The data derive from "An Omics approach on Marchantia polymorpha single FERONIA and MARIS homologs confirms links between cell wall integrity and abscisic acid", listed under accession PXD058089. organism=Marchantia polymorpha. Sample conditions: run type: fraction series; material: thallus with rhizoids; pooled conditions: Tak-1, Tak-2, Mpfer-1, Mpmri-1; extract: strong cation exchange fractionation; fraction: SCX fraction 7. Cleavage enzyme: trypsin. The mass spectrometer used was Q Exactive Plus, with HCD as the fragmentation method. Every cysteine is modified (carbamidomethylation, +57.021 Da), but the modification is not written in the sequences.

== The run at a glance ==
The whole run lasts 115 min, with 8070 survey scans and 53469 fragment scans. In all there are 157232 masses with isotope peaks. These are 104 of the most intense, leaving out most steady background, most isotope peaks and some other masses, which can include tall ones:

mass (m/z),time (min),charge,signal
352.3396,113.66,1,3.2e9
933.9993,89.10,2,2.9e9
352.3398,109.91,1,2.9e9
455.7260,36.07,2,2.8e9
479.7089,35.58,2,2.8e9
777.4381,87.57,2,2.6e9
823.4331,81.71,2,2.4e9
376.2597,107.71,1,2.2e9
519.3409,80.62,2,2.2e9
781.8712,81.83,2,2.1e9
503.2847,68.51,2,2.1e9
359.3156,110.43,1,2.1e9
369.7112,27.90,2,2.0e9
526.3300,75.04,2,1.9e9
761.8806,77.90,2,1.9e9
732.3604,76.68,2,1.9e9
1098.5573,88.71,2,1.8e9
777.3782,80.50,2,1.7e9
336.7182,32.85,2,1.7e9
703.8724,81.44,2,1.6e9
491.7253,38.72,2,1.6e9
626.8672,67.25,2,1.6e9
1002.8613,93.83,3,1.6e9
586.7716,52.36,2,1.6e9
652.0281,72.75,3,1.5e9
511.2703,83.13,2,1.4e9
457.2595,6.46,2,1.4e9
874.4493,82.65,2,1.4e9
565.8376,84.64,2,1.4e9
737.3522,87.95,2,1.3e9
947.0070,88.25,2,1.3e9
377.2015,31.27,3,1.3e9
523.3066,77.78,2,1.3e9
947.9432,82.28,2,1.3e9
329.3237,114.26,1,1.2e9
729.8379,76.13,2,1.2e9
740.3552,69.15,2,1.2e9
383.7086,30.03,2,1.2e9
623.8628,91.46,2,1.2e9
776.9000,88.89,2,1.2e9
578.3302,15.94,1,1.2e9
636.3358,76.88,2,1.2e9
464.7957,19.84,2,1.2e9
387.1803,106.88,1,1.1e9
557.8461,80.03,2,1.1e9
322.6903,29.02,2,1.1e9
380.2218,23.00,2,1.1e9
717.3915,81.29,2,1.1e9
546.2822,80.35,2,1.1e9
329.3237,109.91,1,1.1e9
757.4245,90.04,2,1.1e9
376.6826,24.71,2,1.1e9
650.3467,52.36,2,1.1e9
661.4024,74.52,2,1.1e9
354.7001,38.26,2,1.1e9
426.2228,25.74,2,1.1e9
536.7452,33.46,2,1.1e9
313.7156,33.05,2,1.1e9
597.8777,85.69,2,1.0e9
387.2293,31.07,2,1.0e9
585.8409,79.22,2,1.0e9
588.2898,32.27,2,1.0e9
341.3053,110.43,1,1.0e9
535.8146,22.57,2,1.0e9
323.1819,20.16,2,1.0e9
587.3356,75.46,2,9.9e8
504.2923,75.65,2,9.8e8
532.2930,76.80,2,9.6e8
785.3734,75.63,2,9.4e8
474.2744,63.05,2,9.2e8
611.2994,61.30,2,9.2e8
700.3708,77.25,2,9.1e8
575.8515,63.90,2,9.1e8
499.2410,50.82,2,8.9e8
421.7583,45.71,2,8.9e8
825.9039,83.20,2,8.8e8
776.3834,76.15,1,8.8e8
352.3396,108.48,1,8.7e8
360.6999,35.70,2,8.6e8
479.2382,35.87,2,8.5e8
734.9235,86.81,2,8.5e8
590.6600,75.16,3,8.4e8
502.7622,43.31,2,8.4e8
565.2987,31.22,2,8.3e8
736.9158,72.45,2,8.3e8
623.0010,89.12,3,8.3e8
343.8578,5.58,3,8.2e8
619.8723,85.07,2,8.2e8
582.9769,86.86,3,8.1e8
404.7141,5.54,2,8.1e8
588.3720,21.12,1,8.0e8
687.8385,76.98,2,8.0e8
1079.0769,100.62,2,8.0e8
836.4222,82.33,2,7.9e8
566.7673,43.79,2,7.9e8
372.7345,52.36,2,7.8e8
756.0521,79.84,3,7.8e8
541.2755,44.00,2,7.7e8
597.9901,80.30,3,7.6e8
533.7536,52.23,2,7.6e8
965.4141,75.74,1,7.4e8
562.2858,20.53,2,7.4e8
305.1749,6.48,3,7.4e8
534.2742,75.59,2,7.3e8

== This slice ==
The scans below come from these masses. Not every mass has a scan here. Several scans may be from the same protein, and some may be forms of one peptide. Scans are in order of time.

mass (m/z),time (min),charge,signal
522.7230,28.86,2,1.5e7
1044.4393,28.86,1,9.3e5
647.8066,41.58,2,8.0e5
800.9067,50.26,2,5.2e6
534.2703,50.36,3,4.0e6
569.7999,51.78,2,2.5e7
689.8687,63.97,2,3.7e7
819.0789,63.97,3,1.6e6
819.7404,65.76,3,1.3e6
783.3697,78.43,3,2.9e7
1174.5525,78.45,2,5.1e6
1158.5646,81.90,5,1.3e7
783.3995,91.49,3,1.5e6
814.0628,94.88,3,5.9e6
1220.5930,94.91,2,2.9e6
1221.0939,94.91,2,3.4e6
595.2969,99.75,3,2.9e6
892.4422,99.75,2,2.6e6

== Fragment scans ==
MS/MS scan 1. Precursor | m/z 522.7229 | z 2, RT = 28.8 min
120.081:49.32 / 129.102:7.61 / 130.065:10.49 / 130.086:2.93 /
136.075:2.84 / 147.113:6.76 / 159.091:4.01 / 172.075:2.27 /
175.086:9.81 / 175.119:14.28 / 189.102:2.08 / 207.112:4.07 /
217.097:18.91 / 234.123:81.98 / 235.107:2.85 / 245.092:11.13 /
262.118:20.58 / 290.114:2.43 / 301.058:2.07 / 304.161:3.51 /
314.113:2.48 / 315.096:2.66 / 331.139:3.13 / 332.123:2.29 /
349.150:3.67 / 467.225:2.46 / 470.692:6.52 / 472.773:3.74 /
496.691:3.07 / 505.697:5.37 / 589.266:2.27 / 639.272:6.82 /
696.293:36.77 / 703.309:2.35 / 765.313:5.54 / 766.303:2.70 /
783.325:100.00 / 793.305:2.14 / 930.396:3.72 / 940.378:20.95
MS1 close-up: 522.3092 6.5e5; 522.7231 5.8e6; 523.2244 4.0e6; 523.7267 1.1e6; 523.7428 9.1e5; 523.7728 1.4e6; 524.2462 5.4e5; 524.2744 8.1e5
Fragment ions: {"175.119": "y1", "304.161": "y2", "467.225": "y3", "639.272": "y5", "696.293": "y6", "783.325": "y7", "930.396": "y8", "262.118": "b2", "349.150": "b3", "765.313": "y7-H2O", "766.303": "y7-NH3", "245.092": "b2-NH3", "331.139": "b3-H2O", "332.123": "b3-NH3", "234.123": "a2", "207.112": "FS-CO internal", "217.097": "FS-H2O internal", "235.107": "FS internal", "120.081": "Imm-F", "136.075": "Imm-Y"}
Possible identities:
1. NFSGDGYER	99%
Protein: Thioredoxin domain-containing protein (AXG93_3218s1080, A0A176WJR9)

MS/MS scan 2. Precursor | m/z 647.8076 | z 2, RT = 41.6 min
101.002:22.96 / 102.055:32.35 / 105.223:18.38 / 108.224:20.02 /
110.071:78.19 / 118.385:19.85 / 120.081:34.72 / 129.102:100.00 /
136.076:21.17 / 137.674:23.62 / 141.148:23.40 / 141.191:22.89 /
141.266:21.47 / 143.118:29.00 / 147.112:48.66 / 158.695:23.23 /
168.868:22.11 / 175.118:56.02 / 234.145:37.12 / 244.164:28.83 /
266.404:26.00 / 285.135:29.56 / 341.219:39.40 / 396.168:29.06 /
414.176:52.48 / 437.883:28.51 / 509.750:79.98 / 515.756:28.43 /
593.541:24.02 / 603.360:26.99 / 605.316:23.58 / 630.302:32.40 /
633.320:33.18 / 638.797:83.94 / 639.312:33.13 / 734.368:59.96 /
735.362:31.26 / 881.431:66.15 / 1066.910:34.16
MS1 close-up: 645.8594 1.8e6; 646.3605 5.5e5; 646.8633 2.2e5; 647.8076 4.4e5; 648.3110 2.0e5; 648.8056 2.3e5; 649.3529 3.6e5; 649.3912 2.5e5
Fragment ions: {"147.112": "y1", "234.145": "y2", "633.320": "y6", "734.368": "y7", "881.431": "y8", "509.750": "y9^2", "414.176": "b3", "129.102": "y1-H2O", "396.168": "b3-H2O", "102.055": "a1", "638.797": "prec-H2O^2", "285.135": "FH internal", "110.071": "Imm-H", "120.081": "Imm-F"}
Possible identities:
1. EFHFTAEAQSK	99%
Protein: Thioredoxin domain-containing protein (AXG93_3218s1080, A0A176WJR9)

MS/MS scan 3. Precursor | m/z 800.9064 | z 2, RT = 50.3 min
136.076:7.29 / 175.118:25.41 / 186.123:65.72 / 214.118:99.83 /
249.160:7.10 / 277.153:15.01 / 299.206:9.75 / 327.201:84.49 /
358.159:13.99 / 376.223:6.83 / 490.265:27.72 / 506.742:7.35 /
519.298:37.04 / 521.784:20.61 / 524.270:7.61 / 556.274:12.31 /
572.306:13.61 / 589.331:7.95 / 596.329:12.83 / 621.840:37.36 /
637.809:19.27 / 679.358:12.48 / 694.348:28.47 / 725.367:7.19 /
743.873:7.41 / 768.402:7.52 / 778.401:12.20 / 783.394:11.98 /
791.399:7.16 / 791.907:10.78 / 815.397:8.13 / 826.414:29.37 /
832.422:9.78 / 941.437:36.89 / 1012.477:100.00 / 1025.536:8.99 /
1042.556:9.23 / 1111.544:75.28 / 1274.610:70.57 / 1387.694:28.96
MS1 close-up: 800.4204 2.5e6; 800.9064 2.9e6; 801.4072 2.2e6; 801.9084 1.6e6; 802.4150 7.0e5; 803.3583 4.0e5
Fragment ions: {"175.118": "y1", "596.329": "y5", "725.367": "y6", "826.414": "y7", "941.437": "y8", "1012.477": "y9", "506.742": "y9^2", "1111.544": "y10", "556.274": "y10^2", "1274.610": "y11", "637.809": "y11^2", "1387.694": "y12", "694.348": "y12^2", "214.118": "b2", "327.201": "b3", "490.265": "b4", "589.331": "b5", "572.306": "b5-NH3", "186.123": "a2", "299.206": "a3", "791.907": "prec-H2O^2", "249.160": "LY-CO internal", "277.153": "LY internal", "376.223": "VLY internal", "136.076": "Imm-Y"}
Possible identities:
1. NVLYVADTENHAVR	99%
Protein: Thioredoxin domain-containing protein (AXG93_3218s1080, A0A176WJR9)
Further peaks fit a co-eluting peptide: IEDVTPIPTDSTRR/2 at m/z 800.42, with b3 358.159, y4 519.298, y7 832.422, y9 1042.556

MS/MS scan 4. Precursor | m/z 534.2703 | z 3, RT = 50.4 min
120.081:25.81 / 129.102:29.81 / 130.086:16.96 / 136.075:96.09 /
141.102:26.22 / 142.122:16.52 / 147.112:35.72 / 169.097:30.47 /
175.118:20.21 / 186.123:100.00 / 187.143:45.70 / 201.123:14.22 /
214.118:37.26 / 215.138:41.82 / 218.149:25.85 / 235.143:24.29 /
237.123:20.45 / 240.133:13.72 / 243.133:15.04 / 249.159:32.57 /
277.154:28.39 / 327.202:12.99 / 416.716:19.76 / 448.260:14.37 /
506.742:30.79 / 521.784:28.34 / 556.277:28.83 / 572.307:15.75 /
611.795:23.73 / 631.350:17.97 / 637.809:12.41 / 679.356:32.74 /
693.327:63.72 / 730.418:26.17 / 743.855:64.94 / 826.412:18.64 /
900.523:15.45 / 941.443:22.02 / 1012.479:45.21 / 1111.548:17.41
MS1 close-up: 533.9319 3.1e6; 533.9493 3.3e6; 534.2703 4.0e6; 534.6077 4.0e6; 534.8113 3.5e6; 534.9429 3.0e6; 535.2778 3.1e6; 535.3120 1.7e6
The same neutral mass as scan 3, in a different charge state and at about the same time. The peaks in common include scan 3's y1, y7, y8, y9, y9^2, y10, y10^2 and y11^2.
Fragment ions: {"175.118": "y1", "826.412": "y7", "941.443": "y8", "1012.479": "y9", "506.742": "y9^2", "1111.548": "y10", "556.277": "y10^2", "637.809": "y11^2", "214.118": "b2", "327.202": "b3", "572.307": "b5-NH3", "186.123": "a2", "136.075": "Imm-Y"}
Possible identities:
1. NVLYVADTENHAVR	90%
Protein: Thioredoxin domain-containing protein (AXG93_3218s1080, A0A176WJR9)

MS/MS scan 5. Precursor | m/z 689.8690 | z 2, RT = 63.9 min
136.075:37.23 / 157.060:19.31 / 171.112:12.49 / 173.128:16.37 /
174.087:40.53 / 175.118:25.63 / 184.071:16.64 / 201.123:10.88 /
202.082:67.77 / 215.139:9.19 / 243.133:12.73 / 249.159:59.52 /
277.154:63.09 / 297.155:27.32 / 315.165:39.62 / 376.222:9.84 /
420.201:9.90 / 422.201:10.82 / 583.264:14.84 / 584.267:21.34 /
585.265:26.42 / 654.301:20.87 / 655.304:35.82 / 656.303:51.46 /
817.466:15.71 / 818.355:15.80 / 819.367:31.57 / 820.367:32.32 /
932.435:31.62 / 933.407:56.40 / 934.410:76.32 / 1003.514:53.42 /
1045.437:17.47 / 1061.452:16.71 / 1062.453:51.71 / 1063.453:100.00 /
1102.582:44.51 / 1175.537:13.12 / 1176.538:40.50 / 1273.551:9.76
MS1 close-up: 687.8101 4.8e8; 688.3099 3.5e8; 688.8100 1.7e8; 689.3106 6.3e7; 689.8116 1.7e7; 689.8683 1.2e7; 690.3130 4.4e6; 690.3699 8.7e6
Fragment ions: {"175.118": "y1", "1003.514": "y9", "1102.582": "y10", "277.154": "b2", "376.222": "b3", "249.159": "a2", "297.155": "NSL-H2O internal", "315.165": "NSL internal", "136.075": "Imm-Y"}
Possible identities:
1. IYVADTNNSLIR	90%
Protein: Thioredoxin domain-containing protein (AXG93_3218s1080, A0A176WJR9)

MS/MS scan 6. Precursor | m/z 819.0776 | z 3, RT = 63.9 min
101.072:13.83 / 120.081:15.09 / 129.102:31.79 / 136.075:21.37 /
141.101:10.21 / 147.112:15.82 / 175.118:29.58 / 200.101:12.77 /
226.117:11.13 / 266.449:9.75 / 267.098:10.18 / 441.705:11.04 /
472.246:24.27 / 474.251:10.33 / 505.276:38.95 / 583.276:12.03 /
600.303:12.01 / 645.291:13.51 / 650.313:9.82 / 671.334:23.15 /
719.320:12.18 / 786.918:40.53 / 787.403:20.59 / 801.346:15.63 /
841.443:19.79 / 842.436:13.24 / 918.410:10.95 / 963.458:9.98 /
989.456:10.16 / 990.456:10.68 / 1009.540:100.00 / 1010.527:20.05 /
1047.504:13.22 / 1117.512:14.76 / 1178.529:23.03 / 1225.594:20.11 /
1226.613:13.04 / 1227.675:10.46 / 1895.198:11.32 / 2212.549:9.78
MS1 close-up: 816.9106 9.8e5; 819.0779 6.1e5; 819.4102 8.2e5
Fragment ions: {"147.112": "y1", "472.246": "y5", "600.303": "y6", "671.334": "y7", "841.443": "y9", "1009.540": "y11", "505.276": "y11^2", "1225.594": "y13", "918.410": "b10", "989.456": "b11", "1117.512": "b12", "129.102": "y1-H2O", "583.276": "y6-NH3", "650.313": "b14-H2O^2", "101.072": "a2", "200.101": "AQ internal", "226.117": "GPA internal", "120.081": "Imm-F", "990.456": "b11 isotope"}
Possible identities:
1. AGFKDGPASSAQLSEPAGLAQGPNGK	90%
Protein: Thioredoxin domain-containing protein (AXG93_3218s1080, A0A176WJR9)

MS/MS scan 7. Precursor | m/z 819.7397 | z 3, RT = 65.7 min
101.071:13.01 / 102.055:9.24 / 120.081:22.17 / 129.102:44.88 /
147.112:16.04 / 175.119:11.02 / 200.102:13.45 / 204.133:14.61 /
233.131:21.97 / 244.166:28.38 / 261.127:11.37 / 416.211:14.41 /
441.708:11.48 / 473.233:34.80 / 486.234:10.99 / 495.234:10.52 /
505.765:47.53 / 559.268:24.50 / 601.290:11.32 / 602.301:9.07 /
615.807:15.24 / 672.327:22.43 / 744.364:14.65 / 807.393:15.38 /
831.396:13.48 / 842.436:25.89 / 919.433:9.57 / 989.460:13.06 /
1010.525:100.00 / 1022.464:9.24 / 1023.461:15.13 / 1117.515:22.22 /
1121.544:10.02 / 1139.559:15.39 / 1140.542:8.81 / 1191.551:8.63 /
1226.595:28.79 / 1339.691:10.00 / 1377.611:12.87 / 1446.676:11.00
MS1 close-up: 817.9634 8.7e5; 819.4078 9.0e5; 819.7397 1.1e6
Fragment ions: {"147.112": "y1", "204.133": "y2", "416.211": "y4", "473.233": "y5", "601.290": "y6", "672.327": "y7", "842.436": "y9", "1010.525": "y11", "505.765": "y11^2", "1139.559": "y12", "1226.595": "y13", "1339.691": "y14", "744.364": "b8", "831.396": "b9", "989.460": "b11", "495.234": "b11^2", "1117.515": "b12", "559.268": "b12^2", "615.807": "b13^2", "1446.676": "b15", "129.102": "y1-H2O", "1121.544": "y12-H2O", "486.234": "b11-H2O^2", "101.071": "a2", "200.102": "AQ internal", "102.055": "Imm-E", "120.081": "Imm-F"}
Possible identities:
1. AGFKDGPASSAQLSEPAGLAQGPN(+0.98)GK at M+1	90%
Protein: Thioredoxin domain-containing protein (AXG93_3218s1080, A0A176WJR9)

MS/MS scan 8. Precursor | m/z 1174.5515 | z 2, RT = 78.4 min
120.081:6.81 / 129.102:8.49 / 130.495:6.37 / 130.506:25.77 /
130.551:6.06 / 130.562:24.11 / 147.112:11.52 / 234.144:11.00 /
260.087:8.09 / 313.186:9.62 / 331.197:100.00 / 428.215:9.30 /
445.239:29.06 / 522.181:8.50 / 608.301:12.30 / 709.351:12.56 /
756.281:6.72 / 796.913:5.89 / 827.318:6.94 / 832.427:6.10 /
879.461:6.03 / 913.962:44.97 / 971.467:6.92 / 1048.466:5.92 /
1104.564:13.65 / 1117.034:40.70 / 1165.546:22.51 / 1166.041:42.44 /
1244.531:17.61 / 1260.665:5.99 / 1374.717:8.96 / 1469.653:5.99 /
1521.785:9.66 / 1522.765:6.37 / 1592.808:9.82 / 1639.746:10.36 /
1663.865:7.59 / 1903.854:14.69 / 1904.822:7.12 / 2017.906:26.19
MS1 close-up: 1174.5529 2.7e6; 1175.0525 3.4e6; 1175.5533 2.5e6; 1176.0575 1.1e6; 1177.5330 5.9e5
Fragment ions: {"147.112": "y1", "234.144": "y2", "331.197": "y3", "445.239": "y4", "608.301": "y5", "709.351": "y6", "879.461": "y8", "1104.564": "y10", "1260.665": "y11", "1374.717": "y12", "1521.785": "y13", "1592.808": "y14", "796.913": "y14^2", "1663.865": "y15", "832.427": "y15^2", "913.962": "y16^2", "971.467": "y17^2", "1117.034": "y20^2", "260.087": "b3", "522.181": "b5", "756.281": "b7", "827.318": "b8", "1244.531": "b11", "1469.653": "b13", "1639.746": "b15", "1903.854": "b17", "2017.906": "b18", "129.102": "y1-H2O", "313.186": "y3-H2O", "428.215": "y4-NH3", "1165.546": "prec-H2O^2", "1166.041": "prec-NH3^2", "120.081": "Imm-F"}
Possible identities:
1. DGSFDYAAFNRPQGLTYNPSK	99%
Protein: Thioredoxin domain-containing protein (AXG93_3218s1080, A0A176WJR9)

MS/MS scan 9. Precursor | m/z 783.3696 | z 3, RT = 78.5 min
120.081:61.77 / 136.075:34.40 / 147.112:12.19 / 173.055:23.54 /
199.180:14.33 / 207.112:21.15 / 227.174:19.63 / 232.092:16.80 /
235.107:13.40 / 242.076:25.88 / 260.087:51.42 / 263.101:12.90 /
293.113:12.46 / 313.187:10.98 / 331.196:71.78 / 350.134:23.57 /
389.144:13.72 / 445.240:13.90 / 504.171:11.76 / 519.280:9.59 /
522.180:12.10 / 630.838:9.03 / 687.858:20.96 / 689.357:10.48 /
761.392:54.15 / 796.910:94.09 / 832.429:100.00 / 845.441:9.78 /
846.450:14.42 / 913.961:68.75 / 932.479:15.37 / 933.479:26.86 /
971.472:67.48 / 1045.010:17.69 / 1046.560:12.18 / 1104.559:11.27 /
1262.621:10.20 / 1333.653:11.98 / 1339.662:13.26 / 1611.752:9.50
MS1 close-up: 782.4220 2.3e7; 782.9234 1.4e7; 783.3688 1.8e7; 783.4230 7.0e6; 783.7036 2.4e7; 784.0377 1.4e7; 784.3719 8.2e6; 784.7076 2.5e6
The same neutral mass as scan 8, in a different charge state and at about the same time. Shared peaks include scan 8's y1, y3, y4, y10, y14^2, y15^2, y16^2 and y17^2.
Fragment ions: {"147.112": "y1", "331.196": "y3", "445.240": "y4", "1104.559": "y10", "630.838": "y11^2", "687.858": "y12^2", "761.392": "y13^2", "796.910": "y14^2", "832.429": "y15^2", "913.961": "y16^2", "971.472": "y17^2", "1045.010": "y18^2", "173.055": "b2", "260.087": "b3", "522.180": "b5", "313.187": "y3-H2O", "242.076": "b3-H2O", "389.144": "b4-H2O", "504.171": "b5-H2O", "232.092": "a3", "207.112": "SF-CO internal", "235.107": "SF internal", "263.101": "FD internal", "350.134": "SFD internal", "120.081": "Imm-F", "136.075": "Imm-Y"}
Possible identities:
1. DGSFDYAAFNRPQGLTYNPSK	99%
Protein: Thioredoxin domain-containing protein (AXG93_3218s1080, A0A176WJR9)
Further peaks fit a co-eluting peptide: ILYEISGVSENIAR/2 at m/z 782.42, with b2 227.174, b4 519.280, y6 689.357, y8 845.441, y9 932.479

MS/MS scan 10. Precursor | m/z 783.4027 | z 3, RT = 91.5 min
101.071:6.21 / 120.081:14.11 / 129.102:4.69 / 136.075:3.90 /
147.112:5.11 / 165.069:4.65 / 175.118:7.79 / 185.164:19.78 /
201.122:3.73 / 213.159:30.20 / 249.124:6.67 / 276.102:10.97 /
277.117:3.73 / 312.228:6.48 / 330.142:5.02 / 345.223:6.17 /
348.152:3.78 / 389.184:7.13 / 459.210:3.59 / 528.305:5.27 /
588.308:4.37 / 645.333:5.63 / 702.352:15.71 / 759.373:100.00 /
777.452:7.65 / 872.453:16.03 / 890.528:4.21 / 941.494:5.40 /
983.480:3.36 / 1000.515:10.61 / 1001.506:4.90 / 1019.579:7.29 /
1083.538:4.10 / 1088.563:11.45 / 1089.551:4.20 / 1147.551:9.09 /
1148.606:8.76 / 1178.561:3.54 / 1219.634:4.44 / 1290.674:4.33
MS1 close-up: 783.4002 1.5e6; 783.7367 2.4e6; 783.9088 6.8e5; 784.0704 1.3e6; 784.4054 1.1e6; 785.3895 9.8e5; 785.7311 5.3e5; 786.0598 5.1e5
Fragment ions: {"175.118": "y1", "345.223": "y3", "588.308": "y6", "645.333": "y7", "702.352": "y8", "759.373": "y9", "872.453": "y10", "1000.515": "y11", "1147.551": "y12", "213.159": "b2", "312.228": "b3", "528.305": "b5", "941.494": "b9", "1088.563": "b10", "983.480": "y11-NH3", "185.164": "a2", "201.122": "VT internal", "276.102": "M(+15.99)Q internal", "389.184": "IM(+15.99)Q internal", "459.210": "TDLE internal", "101.071": "Imm-Q", "120.081": "Imm-F"}
Possible identities:
1. IVVTDLEGNFIM(+15.99)QIGGGGGEGLR	99%
Protein: Thioredoxin domain-containing protein (AXG93_3218s1080, A0A176WJR9)

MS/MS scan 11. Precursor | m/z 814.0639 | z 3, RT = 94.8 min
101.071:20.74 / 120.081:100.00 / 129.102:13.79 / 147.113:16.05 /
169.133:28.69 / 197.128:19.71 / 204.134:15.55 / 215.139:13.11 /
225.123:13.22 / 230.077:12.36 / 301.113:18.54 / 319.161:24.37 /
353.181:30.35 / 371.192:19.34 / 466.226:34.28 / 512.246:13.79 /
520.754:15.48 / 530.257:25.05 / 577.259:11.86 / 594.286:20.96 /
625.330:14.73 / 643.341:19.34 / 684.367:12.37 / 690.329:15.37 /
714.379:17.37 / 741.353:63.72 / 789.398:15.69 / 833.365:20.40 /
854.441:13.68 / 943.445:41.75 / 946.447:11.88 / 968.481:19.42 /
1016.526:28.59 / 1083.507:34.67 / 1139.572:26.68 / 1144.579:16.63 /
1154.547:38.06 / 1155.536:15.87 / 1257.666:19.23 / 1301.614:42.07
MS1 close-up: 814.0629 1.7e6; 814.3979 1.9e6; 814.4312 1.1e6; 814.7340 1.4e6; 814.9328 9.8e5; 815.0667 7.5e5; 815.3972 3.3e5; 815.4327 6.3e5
Fragment ions: {"147.113": "y1", "319.161": "y3", "466.226": "y4", "594.286": "y5", "741.353": "y6", "854.441": "y7", "968.481": "y8", "1083.507": "y9", "1154.547": "y10", "1301.614": "y11", "530.257": "b6", "643.341": "b7", "714.379": "b8", "943.445": "b11", "1139.572": "b13", "129.102": "y1-H2O", "577.259": "y5-NH3", "512.246": "b6-H2O", "625.330": "b7-H2O", "169.133": "PV-CO internal", "197.128": "PV internal", "230.077": "DN internal", "301.113": "ADN internal", "101.071": "Imm-Q", "120.081": "Imm-F"}
Possible identities:
1. SGGSQLLAGGDPVFADNLFQFGDK	99%
Protein: Thioredoxin domain-containing protein (AXG93_3218s1080, A0A176WJR9)
Further peaks fit a co-eluting peptide: ELQLQNLVEDLEGK/2 at m/z 814.43, with y2 204.134, b3 371.192, y6 690.329, y7 789.398, y9 1016.526, y10 1144.579, y11 1257.666

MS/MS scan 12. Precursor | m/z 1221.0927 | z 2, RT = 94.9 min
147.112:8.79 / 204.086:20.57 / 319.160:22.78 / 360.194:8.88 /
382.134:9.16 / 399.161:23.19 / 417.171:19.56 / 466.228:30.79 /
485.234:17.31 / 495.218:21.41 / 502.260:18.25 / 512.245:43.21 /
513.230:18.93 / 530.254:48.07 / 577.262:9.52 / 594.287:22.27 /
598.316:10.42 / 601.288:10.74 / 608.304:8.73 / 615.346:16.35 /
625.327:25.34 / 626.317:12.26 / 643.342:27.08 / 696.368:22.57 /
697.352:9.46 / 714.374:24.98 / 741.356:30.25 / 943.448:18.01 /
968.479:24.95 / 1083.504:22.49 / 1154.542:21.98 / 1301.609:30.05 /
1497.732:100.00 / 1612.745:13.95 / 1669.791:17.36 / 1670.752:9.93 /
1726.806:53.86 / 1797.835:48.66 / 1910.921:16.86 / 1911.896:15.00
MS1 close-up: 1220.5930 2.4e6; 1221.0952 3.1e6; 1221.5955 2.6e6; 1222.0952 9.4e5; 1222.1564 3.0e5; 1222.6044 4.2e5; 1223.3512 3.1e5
Fragment ions: {"147.112": "y1", "319.160": "y3", "466.228": "y4", "594.287": "y5", "741.356": "y6", "968.479": "y8", "1083.504": "y9", "1154.542": "y10", "1301.609": "y11", "1497.732": "y13", "1612.745": "y14", "1669.791": "y15", "1726.806": "y16", "1797.835": "y17", "1910.921": "y18", "417.171": "b5", "530.254": "b6", "643.342": "b7", "714.374": "b8", "943.448": "b11", "577.262": "y5-NH3", "399.161": "b5-H2O", "512.245": "b6-H2O", "513.230": "b6-NH3", "625.327": "b7-H2O", "626.317": "b7-NH3", "696.368": "b8-H2O", "697.352": "b8-NH3", "502.260": "a6", "615.346": "a7"}
Possible identities:
1. SGGSQLLAGGDPVFADNLFQFGDK at M+1	99%
Protein: Thioredoxin domain-containing protein (AXG93_3218s1080, A0A176WJR9)

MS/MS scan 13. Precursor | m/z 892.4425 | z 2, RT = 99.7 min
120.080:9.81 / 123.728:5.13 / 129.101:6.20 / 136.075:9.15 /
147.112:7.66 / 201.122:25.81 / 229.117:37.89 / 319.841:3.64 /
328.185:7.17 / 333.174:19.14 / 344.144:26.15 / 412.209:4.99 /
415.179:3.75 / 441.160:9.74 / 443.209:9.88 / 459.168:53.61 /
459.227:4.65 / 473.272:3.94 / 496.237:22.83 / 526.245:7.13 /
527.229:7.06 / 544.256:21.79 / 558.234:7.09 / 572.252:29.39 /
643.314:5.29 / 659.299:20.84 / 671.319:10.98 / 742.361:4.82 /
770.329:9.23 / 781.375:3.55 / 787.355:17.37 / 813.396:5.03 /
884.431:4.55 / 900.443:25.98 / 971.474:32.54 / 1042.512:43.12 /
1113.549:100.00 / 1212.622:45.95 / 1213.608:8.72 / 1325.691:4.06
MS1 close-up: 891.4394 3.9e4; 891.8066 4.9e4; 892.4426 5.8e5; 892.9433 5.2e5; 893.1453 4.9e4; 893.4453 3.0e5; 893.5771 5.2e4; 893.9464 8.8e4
Fragment ions: {"147.112": "y1", "333.174": "y3", "496.237": "y4", "659.299": "y5", "787.355": "y6", "900.443": "y7", "971.474": "y8", "1042.512": "y9", "1113.549": "y10", "1212.622": "y11", "1325.691": "y12", "229.117": "b2", "344.144": "b3", "459.168": "b4", "572.252": "b5", "671.319": "b6", "742.361": "b7", "813.396": "b8", "884.431": "b9", "129.101": "y1-H2O", "770.329": "y6-NH3", "441.160": "b4-H2O", "201.122": "a2", "544.256": "a5", "328.185": "DLV internal", "443.209": "DDLV internal", "136.075": "Imm-Y"}
Possible identities:
1. DLDDLVAAALQYYGEK	99%
Protein: Thioredoxin domain-containing protein (AXG93_3218s1080, A0A176WJR9)

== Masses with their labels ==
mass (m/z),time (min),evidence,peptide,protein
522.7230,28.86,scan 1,NFSGDGYER,Thioredoxin domain-containing protein (A0A176WJR9)
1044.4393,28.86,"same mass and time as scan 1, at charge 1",NFSGDGYER,Thioredoxin domain-containing protein (A0A176WJR9)
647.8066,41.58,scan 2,EFHFTAEAQSK,Thioredoxin domain-containing protein (A0A176WJR9)
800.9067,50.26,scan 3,NVLYVADTENHAVR,Thioredoxin domain-containing protein (A0A176WJR9)
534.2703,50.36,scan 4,NVLYVADTENHAVR,Thioredoxin domain-containing protein (A0A176WJR9)
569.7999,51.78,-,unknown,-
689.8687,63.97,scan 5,IYVADTNNSLIR,Thioredoxin domain-containing protein (A0A176WJR9)
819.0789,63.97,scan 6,AGFKDGPASSAQLSEPAGLAQGPNGK,Thioredoxin domain-containing protein (A0A176WJR9)
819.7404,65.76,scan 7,AGFKDGPASSAQLSEPAGLAQGPN(+0.98)GK at M+1,Thioredoxin domain-containing protein (A0A176WJR9)
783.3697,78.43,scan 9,DGSFDYAAFNRPQGLTYNPSK,Thioredoxin domain-containing protein (A0A176WJR9)
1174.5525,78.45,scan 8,DGSFDYAAFNRPQGLTYNPSK,Thioredoxin domain-containing protein (A0A176WJR9)
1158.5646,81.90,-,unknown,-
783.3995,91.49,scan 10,IVVTDLEGNFIM(+15.99)QIGGGGGEGLR,Thioredoxin domain-containing protein (A0A176WJR9)
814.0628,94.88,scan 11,SGGSQLLAGGDPVFADNLFQFGDK,Thioredoxin domain-containing protein (A0A176WJR9)
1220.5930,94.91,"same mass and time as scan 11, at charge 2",SGGSQLLAGGDPVFADNLFQFGDK,Thioredoxin domain-containing protein (A0A176WJR9)
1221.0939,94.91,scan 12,SGGSQLLAGGDPVFADNLFQFGDK at M+1,Thioredoxin domain-containing protein (A0A176WJR9)
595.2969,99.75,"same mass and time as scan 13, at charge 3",DLDDLVAAALQYYGEK,Thioredoxin domain-containing protein (A0A176WJR9)
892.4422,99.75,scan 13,DLDDLVAAALQYYGEK,Thioredoxin domain-containing protein (A0A176WJR9)

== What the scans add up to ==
- Scans 1, 2, 3, 4, 5, 6, 7, 8, 9, 10, 11, 12 and 13: 9 peptides of Thioredoxin domain-containing protein (AXG93_3218s1080, A0A176WJR9). These scans cover residues 579-594, 644-701, 771-779, 823-846, 898-935 and 1000-1010 of its 1108 residues.